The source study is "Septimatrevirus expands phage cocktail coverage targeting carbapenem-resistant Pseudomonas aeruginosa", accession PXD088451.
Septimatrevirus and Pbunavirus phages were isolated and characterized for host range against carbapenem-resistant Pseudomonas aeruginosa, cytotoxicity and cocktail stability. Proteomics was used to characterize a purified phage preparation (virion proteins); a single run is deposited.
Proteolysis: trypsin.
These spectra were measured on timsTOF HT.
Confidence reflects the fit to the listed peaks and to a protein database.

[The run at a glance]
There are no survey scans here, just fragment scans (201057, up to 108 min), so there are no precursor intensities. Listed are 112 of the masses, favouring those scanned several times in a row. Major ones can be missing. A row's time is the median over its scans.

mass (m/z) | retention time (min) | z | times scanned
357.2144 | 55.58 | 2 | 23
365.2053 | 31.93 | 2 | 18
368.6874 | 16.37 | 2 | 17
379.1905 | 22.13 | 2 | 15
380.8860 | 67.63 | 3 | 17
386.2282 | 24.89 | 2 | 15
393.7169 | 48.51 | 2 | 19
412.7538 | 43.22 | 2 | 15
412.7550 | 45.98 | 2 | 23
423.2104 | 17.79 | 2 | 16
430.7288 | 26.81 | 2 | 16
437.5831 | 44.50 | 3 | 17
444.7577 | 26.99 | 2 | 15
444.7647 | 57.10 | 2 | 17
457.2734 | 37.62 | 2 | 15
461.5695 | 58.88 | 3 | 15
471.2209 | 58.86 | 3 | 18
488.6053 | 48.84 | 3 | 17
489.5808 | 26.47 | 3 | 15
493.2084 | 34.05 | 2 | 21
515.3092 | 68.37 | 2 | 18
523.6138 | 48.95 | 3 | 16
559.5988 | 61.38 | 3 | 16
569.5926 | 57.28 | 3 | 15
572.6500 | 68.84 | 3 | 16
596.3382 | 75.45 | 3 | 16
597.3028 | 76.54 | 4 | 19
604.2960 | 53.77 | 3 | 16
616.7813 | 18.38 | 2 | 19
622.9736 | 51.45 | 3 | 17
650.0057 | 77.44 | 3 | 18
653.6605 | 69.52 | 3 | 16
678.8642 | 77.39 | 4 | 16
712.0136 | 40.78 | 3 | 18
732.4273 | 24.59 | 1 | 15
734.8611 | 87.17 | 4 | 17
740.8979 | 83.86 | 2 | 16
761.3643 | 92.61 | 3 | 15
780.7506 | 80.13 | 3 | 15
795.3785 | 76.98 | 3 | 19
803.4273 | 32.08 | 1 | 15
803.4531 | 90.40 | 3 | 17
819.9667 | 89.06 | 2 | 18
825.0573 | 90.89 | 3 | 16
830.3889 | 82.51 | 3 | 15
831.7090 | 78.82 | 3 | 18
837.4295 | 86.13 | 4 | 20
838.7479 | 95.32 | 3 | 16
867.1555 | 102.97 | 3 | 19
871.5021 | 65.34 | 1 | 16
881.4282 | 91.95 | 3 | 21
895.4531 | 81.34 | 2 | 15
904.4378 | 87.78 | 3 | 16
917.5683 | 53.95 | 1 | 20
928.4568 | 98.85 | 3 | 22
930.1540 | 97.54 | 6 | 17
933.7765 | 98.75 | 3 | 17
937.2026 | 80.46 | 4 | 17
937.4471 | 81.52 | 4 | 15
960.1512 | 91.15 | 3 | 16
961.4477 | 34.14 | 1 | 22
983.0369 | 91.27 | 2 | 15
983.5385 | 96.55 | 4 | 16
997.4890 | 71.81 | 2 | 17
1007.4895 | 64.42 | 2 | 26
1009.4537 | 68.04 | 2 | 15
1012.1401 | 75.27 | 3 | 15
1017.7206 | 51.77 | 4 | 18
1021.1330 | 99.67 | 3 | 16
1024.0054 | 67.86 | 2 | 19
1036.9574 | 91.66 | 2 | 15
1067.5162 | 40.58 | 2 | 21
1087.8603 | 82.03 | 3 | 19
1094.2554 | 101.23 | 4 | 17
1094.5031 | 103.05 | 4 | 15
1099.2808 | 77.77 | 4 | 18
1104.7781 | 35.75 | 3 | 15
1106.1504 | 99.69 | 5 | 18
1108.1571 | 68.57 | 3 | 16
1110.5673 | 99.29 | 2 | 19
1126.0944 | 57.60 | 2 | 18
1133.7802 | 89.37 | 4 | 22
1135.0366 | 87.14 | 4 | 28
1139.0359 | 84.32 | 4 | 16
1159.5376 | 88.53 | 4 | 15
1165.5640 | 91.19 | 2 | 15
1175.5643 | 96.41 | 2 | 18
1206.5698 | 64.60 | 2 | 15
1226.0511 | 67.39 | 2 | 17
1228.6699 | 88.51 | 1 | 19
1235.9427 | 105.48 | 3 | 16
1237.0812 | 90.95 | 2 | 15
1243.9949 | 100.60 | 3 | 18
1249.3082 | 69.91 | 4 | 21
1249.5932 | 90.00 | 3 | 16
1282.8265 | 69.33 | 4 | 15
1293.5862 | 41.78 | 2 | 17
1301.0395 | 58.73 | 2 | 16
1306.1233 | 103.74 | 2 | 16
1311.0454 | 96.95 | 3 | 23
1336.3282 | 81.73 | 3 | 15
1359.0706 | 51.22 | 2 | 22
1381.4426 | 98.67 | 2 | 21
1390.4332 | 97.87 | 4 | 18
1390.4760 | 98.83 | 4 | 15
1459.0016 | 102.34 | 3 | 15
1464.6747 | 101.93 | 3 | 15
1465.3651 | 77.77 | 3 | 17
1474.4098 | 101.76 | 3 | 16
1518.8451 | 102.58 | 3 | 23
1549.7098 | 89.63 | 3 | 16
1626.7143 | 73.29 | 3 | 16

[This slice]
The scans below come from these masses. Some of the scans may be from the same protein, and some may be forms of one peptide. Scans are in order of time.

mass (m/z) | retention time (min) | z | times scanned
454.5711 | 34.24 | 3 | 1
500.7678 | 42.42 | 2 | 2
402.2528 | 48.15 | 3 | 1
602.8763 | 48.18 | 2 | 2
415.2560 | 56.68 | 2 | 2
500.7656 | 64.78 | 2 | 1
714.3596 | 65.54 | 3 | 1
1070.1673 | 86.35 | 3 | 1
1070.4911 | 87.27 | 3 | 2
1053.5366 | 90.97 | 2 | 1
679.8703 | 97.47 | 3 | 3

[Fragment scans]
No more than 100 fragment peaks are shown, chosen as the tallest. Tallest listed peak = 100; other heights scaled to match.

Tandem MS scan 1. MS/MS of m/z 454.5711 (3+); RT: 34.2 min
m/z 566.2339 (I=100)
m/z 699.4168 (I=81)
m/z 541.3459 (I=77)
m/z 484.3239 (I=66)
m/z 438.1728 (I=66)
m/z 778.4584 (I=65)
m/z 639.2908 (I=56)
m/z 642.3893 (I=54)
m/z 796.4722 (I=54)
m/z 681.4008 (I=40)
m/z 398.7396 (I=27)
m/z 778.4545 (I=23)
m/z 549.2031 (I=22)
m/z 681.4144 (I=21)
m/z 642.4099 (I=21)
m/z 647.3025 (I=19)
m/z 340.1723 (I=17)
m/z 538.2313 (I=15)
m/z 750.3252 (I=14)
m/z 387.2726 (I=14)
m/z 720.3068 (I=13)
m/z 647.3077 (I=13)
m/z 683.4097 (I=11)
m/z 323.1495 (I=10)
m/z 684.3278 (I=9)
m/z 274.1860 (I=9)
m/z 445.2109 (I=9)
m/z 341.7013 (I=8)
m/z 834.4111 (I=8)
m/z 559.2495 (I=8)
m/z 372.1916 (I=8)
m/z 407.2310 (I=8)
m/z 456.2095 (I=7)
Candidate: HGAGDQPGTGPLVR, high, 99%
Marked peaks: y2 274.1860, b4 323.1495, y7-NH3++ 341.7013, y3 387.2726, y8++ 398.7396, b5 438.1728, y4 484.3239, y5 541.3459, b6-NH3 549.2031, b6 566.2339, y6 642.3893, y7-H2O 681.4008, y7 699.4168, b8 720.3068, y8-H2O 778.4584, y8 796.4722

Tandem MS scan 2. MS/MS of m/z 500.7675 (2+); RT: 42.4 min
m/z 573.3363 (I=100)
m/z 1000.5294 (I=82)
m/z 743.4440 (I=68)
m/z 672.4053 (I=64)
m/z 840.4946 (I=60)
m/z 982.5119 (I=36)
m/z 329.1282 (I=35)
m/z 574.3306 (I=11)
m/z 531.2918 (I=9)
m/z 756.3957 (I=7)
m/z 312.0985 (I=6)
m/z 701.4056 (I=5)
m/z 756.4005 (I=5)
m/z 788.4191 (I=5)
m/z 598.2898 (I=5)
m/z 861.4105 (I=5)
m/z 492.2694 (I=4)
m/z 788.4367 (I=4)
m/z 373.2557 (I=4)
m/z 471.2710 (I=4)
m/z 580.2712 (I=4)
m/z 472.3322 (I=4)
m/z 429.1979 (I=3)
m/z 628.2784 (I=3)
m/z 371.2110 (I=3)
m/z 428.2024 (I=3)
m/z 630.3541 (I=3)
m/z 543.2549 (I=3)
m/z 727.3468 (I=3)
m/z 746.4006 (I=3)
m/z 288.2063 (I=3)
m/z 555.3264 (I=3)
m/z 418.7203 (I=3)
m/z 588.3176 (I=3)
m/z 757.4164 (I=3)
Candidate: C(cam)PAVAEVVR, high, 99%
Marked peaks: b3 329.1282, y3 373.2557, y5-H2O 555.3264, y5 573.3363, b6 628.2784, y6 672.4053, b7 727.3468, y7 743.4440, y8 840.4946, precursor 1000.5294

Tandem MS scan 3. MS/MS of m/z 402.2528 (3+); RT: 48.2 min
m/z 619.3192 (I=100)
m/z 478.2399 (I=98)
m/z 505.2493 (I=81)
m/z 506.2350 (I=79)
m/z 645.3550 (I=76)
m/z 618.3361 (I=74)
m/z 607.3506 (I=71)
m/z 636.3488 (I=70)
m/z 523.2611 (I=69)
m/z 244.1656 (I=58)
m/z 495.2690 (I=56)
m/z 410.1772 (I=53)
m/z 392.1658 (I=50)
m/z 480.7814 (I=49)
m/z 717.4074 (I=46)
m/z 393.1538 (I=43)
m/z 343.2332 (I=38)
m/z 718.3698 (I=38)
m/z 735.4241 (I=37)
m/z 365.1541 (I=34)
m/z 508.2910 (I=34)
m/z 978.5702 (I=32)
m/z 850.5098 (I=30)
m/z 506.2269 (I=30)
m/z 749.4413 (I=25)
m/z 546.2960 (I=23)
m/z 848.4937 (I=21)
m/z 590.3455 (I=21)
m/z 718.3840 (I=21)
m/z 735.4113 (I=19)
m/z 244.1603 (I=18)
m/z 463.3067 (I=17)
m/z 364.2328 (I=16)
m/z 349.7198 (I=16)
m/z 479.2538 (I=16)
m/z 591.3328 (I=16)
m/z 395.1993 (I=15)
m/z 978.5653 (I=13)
Candidate: LIQGSHIIVPK, high, 99%
Marked peaks: y2 244.1656, y3 343.2332, int(HII) 364.2328, int(QGSH) 410.1772, y9-H2O++ 480.7814, b6-H2O 618.3361, b6-NH3 619.3192, b6 636.3488, b7 749.4413, y8 850.5098, y9 978.5702

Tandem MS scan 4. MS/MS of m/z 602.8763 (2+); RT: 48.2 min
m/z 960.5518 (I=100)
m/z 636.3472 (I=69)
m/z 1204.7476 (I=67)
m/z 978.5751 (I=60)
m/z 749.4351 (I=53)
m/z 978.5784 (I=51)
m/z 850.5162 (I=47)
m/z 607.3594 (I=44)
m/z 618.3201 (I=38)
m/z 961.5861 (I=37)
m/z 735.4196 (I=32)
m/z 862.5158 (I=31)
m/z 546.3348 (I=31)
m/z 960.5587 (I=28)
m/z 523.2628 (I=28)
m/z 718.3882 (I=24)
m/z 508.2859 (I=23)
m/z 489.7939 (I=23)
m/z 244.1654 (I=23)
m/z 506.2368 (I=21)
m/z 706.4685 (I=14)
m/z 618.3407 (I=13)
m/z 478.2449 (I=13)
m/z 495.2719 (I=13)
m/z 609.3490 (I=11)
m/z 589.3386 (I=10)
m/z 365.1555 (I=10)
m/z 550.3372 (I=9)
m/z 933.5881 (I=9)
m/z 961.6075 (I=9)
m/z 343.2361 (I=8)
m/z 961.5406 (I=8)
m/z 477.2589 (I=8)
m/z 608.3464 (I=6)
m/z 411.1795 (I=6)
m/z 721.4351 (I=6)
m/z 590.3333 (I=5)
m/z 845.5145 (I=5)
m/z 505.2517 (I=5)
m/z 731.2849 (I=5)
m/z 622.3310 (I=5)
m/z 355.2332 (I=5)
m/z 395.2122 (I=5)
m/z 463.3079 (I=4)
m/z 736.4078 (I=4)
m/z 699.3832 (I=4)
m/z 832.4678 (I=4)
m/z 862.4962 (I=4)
Same neutral mass as scan 3, at another charge and at about the same time. Recurring here: scan 3's b6, b7, y2, y3, y8 and y9.
Candidate: LIQGSHIIVPK, high, 99%
Marked peaks: y2 244.1654, y3 343.2361, b3 355.2332, y9++ 489.7939, y10++ 546.3348, b6-H2O 618.3407, b6 636.3472, y6 706.4685, a7 721.4351, b7 749.4351, y8 850.5162, b8 862.5158, a9 933.5881, y9-H2O 960.5587, y9-NH3 961.5406, b9 961.5861, y9 978.5751, precursor 1204.7476

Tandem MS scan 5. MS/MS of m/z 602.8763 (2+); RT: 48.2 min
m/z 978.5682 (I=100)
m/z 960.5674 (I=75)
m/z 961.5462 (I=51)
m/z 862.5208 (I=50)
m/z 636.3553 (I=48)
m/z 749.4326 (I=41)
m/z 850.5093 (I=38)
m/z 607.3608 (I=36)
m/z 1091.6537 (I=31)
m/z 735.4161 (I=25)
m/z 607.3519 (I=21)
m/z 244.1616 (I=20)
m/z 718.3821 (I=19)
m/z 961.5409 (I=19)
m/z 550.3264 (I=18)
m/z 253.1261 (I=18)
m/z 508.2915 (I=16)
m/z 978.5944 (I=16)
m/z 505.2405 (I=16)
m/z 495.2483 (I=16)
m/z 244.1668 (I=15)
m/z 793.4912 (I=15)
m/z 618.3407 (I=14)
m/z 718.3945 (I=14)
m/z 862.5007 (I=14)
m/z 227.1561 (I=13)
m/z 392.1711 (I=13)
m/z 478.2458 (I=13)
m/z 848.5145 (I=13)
The same precursor as scan 4 and at about the same time. The peaks in common include scan 4's b6, b7, b8, y2, y8 and y9.
Candidate: LIQGSHIIVPK, high, 99%
Marked peaks: y2 244.1668, b6-H2O 618.3407, b6 636.3553, b7 749.4326, y7 793.4912, y8 850.5093, b8 862.5208, y9-H2O 960.5674, y9-NH3 961.5462, y9 978.5682, y10 1091.6537

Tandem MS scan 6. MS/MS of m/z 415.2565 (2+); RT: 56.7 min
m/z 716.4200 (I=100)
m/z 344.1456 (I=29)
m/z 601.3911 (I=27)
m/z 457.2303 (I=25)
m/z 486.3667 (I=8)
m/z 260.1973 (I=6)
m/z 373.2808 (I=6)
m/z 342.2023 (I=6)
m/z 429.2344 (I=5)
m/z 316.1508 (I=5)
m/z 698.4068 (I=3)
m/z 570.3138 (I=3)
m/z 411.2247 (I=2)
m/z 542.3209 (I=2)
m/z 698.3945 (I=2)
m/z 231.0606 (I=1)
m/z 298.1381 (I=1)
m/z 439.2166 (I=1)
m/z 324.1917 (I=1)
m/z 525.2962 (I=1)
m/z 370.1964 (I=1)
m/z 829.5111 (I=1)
Candidate: IDDLILK, high, 99%
Marked peaks: int(DD) 231.0606, y2 260.1973, a3 316.1508, int(DLI) 342.2023, b3 344.1456, y3 373.2808, a4 429.2344, b4-H2O 439.2166, b4 457.2303, y4 486.3667, a5 542.3209, b5 570.3138, y5 601.3911, y6-H2O 698.4068, y6 716.4200

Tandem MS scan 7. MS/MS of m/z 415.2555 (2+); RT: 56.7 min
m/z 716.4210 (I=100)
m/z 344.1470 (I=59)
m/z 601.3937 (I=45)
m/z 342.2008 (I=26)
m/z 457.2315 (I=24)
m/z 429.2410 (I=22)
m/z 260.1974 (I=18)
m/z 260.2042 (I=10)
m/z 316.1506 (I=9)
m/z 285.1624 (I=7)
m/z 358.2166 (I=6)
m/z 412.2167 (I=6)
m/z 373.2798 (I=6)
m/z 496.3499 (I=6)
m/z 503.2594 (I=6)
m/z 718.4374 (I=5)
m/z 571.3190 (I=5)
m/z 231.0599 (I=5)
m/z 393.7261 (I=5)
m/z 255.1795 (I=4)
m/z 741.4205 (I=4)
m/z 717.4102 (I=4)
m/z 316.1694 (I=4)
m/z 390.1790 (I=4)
The same precursor as scan 6 and at about the same time. The peaks in common include scan 6's b3, b4, y2, y3, y5 and y6.
Candidate: IDDLILK, fairly high, 95%
Marked peaks: int(DD) 231.0599, y2 260.1974, a3 316.1506, int(DLI) 342.2008, b3 344.1470, y3 373.2798, b4 457.2315, y5 601.3937, y6 716.4210

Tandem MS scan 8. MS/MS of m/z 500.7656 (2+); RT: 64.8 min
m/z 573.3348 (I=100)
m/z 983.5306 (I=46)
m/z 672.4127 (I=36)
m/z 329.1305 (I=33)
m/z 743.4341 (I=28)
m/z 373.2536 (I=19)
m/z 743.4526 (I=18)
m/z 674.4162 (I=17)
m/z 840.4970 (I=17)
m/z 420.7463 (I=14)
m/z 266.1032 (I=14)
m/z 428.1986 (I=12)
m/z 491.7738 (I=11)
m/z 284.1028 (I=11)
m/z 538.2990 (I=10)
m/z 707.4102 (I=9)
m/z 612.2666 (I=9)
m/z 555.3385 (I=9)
Same precursor as scan 2, but 22 min later. Shared peaks include that scan's b3, y3, y5, y6, y7 and y8.
Candidate: C(cam)PAVAEVVR, high, 99%
Marked peaks: b3 329.1305, y3 373.2536, y8++ 420.7463, b4 428.1986, y5 573.3348, y6 672.4127, y7 743.4341, y8 840.4970

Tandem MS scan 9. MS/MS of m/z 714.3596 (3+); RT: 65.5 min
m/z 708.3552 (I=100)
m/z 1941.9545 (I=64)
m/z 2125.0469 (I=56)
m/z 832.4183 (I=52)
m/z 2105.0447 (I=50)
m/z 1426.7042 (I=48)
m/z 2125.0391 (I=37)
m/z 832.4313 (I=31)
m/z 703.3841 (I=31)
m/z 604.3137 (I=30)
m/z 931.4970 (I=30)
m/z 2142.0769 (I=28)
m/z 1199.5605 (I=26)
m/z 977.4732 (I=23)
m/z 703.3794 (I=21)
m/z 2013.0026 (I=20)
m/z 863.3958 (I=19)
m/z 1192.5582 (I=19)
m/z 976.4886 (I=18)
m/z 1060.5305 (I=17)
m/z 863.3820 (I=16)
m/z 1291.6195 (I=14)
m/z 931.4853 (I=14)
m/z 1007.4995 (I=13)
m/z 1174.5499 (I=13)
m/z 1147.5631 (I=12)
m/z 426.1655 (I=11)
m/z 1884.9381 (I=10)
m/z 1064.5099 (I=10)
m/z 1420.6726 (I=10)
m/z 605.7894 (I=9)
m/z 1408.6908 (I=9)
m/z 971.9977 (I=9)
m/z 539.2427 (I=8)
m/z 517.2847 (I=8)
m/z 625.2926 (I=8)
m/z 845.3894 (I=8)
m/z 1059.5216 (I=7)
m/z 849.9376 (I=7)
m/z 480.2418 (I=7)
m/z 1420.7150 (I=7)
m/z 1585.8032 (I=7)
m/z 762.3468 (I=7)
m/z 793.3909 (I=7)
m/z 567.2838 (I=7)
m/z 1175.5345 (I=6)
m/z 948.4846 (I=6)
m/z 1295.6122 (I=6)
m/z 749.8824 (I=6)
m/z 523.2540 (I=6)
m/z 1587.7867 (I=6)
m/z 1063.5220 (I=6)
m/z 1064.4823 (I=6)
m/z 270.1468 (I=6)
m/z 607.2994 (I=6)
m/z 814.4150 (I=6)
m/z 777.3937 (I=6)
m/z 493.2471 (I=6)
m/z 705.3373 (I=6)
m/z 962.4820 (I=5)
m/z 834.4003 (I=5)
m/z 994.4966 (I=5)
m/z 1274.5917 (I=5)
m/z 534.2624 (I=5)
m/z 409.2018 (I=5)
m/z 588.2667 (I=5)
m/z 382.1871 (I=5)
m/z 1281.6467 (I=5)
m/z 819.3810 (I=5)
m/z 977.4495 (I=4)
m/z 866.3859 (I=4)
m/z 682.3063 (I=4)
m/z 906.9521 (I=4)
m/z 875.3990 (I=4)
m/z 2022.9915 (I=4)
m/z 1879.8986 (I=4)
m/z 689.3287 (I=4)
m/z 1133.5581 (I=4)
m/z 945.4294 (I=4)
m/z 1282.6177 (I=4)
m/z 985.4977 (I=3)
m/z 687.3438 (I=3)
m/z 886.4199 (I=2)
Candidate: QAGGEISHTISEVEVSC(cam)LPK, high, 99%
Marked peaks: b5-NH3 426.1655, y4 517.2847, b6-NH3 539.2427, y5 604.3137, b12++ 605.7894, b7-H2O 625.2926, y6 703.3794, precursor-H2O+++ 708.3552, y13++ 749.8824, b8-H2O 762.3468, y14++ 793.3909, y7-H2O 814.4150, y7 832.4183, y15++ 849.9376, b9-H2O 863.3958, y8 931.4970, y18-H2O++ 962.4820, b10-H2O 976.4886, b10-NH3 977.4732, b10 994.4966, y9 1060.5305, b11-H2O 1063.5220, b11-NH3 1064.5099, y10 1147.5631, b12-H2O 1192.5582, b13-H2O 1291.6195, b14-H2O 1420.6726, y14 1585.8032, b18-H2O 1879.8986, y17 1884.9381, y18 1941.9545, y19 2013.0026

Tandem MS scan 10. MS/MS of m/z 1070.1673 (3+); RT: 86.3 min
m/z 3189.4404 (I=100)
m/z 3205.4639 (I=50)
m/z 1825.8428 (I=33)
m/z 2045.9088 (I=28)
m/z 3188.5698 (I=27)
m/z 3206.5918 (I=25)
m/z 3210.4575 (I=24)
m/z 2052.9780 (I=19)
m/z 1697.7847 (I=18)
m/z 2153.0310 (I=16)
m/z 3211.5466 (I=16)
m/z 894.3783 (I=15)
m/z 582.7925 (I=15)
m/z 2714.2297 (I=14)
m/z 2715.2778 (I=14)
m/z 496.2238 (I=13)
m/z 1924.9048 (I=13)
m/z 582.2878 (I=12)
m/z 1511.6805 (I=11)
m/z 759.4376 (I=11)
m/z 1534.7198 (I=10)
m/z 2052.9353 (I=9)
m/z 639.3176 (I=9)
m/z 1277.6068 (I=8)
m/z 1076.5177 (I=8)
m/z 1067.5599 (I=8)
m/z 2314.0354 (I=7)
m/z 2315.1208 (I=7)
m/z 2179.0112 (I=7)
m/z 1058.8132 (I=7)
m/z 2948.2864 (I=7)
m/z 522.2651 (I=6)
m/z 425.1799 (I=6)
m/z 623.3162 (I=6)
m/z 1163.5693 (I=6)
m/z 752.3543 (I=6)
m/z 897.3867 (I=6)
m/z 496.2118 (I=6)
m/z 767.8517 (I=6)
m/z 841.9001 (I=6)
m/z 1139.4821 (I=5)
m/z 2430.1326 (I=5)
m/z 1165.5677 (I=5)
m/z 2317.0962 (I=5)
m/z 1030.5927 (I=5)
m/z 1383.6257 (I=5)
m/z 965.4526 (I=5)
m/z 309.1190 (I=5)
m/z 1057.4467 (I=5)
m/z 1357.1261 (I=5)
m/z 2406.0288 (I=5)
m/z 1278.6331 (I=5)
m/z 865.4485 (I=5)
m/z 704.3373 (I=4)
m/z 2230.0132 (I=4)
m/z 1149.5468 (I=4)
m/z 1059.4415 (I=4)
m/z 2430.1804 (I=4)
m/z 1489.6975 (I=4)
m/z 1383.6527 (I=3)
Candidate: YNFAPDWYVQVGAYEQNPSNLETGNGFK, high, 99%
Marked peaks: b3 425.1799, b4 496.2238, y5 522.2651, y11++ 582.2878, y11++ isotope 582.7925, y6 623.3162, y12++ 639.3176, y7 752.3543, y14++ 767.8517, y8 865.4485, b7 894.3783, b8 1057.4467, y20++ 1076.5177, b9-NH3 1139.4821, y21-NH3++ 1149.5468, y11 1163.5693, y12 1277.6068, y24++ 1357.1261, b11 1383.6257, y25-H2O++ 1383.6527, b13 1511.6805, y14 1534.7198, y15 1697.7847, y17 1825.8428, y18 1924.9048, b17 2045.9088, y19 2052.9780, b19 2230.0132, y21 2315.1208

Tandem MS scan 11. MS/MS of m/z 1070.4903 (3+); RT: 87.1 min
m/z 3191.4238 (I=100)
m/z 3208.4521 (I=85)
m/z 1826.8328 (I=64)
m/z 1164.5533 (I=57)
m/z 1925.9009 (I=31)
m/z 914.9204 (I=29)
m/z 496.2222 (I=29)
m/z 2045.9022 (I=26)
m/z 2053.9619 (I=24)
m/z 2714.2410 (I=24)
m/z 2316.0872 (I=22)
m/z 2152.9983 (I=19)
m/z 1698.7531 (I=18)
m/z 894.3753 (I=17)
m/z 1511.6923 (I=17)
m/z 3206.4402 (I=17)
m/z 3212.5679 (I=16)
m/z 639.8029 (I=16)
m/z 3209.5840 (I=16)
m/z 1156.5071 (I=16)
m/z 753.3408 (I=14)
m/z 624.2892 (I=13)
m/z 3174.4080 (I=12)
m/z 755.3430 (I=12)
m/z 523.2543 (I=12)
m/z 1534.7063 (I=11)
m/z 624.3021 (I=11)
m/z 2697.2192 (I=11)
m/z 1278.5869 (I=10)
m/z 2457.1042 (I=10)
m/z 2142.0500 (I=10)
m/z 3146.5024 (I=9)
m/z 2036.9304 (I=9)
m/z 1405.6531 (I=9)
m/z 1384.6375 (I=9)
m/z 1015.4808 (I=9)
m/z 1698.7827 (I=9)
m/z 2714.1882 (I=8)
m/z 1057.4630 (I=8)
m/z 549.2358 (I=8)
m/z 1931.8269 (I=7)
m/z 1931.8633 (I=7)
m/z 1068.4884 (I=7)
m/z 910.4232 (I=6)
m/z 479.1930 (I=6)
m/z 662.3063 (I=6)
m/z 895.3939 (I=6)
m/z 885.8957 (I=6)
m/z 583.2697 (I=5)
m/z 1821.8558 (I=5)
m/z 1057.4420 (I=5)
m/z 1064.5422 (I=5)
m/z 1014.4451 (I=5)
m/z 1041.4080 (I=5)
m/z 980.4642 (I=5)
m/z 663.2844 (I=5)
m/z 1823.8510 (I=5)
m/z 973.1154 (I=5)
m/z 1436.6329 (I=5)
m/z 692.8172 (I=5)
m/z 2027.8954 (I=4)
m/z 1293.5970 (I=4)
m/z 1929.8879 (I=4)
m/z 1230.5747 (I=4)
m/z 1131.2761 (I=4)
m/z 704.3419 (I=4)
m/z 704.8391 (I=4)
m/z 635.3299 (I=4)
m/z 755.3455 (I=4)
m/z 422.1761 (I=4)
Relative to scan 10, the neutral mass is about 0.97 Da heavier. Recurring here: that scan's b4, b7, b8, b13 and b17. Moved by the same mass, divided by the ion's charge: that scan's y7 to 753.3408, y11 to 1164.5533, y12 to 1278.5869, y12++ to 639.8029, y15 to 1698.7531.
Candidate: YNFAPDWYVQVGAYEQNPSNLETGN(deam)GFK, fairly high, 85%
Marked peaks: b4-NH3 479.1930, b4 496.2222, y5 523.2543, y6 624.3021, y12++ 639.8029, y7 753.3408, b7 894.3753, y9 980.4642, b8 1057.4420, y20-NH3++ 1068.4884, b9 1156.5071, y11 1164.5533, y12 1278.5869, y25-NH3++ 1384.6375, b13 1511.6923, y15 1698.7531, y17 1826.8328, y18 1925.9009, b16 1931.8633, b17-H2O 2027.8954, y19-NH3 2036.9304, b17 2045.9022, y19 2053.9619, y20 2152.9983, y21 2316.0872, b21 2457.1042, y24-NH3 2697.2192, y24 2714.2410

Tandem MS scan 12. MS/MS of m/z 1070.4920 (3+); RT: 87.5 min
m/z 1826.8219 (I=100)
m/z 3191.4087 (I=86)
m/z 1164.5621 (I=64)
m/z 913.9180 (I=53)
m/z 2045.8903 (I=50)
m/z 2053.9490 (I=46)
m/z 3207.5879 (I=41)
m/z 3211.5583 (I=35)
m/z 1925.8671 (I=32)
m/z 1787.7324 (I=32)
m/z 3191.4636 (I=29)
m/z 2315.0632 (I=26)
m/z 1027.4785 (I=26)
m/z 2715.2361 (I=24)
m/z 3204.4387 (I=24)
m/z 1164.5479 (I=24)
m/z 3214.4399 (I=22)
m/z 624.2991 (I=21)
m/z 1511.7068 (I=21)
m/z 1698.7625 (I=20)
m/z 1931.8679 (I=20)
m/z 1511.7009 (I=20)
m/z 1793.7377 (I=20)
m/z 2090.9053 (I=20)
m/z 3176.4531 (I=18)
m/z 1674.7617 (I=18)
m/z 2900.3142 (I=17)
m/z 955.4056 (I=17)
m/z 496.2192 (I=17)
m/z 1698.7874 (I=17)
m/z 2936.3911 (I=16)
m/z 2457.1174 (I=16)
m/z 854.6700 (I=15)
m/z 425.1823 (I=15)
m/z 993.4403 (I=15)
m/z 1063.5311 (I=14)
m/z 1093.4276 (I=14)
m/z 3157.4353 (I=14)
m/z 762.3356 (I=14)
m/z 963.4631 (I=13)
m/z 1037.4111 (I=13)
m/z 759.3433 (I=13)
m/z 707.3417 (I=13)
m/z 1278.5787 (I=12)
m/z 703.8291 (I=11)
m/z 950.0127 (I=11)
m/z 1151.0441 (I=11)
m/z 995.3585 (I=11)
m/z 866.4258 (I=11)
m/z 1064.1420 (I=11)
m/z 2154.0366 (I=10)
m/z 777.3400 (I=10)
The same precursor as scan 11 and at about the same time. Shared peaks include that scan's b16, b17, b21, y6, y11, y15, y17 and y19.
Candidate: YNFAPDWYVQVGAYEQNPSNLETGN(deam)GFK, fairly high, 85%
Marked peaks: b3 425.1823, b4 496.2192, y6 624.2991, y13++ 703.8291, y14-H2O++ 759.3433, y8 866.4258, y17++ 913.9180, y19++ 1027.4785, y11 1164.5479, b13 1511.7009, b14 1674.7617, y15 1698.7625, y17 1826.8219, b16 1931.8679, b17 2045.8903, y19 2053.9490, b21 2457.1174

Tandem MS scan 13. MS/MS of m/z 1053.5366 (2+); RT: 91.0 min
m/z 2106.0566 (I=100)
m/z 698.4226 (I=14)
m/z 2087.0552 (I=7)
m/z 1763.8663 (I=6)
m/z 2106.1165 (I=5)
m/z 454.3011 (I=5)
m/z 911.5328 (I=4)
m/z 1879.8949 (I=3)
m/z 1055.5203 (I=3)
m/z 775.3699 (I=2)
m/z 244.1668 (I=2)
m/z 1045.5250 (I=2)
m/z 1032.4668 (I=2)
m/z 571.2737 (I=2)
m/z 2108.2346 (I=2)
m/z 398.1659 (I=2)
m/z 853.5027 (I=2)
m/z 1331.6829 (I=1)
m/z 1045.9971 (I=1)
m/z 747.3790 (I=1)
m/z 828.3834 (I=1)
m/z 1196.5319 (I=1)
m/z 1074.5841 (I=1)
Candidate: LLDGGN(deam)GFADAYGGVPFPIPK, medium, 80%
Marked peaks: y2 244.1668, y4 454.3011, b6 571.2737, y6 698.4226, b8 775.3699, b9-H2O 828.3834, y9 911.5328, b11 1032.4668, y10 1074.5841, y13 1331.6829, y19 1879.8949, precursor 2106.0566

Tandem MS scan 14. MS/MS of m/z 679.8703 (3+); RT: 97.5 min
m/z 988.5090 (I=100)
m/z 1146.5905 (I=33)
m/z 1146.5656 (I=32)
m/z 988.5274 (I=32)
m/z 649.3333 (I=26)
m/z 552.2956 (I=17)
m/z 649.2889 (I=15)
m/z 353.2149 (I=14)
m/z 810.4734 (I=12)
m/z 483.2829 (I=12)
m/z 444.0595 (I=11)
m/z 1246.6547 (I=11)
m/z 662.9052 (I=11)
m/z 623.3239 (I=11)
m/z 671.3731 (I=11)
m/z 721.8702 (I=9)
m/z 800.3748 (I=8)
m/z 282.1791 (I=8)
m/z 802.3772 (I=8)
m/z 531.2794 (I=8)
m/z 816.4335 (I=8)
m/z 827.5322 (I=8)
Candidate: unassigned

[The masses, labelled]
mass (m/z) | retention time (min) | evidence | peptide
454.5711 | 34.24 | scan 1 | HGAGDQPGTGPLVR
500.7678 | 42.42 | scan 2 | C(cam)PAVAEVVR
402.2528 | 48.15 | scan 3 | LIQGSHIIVPK
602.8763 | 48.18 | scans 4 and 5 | LIQGSHIIVPK
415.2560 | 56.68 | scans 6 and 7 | IDDLILK
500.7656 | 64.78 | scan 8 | C(cam)PAVAEVVR
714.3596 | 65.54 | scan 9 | QAGGEISHTISEVEVSC(cam)LPK
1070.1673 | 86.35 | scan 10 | YNFAPDWYVQVGAYEQNPSNLETGNGFK
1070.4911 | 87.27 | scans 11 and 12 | YNFAPDWYVQVGAYEQNPSNLETGN(deam)GFK
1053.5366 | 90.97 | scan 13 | LLDGGN(deam)GFADAYGGVPFPIPK (uncertain)
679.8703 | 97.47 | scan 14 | no label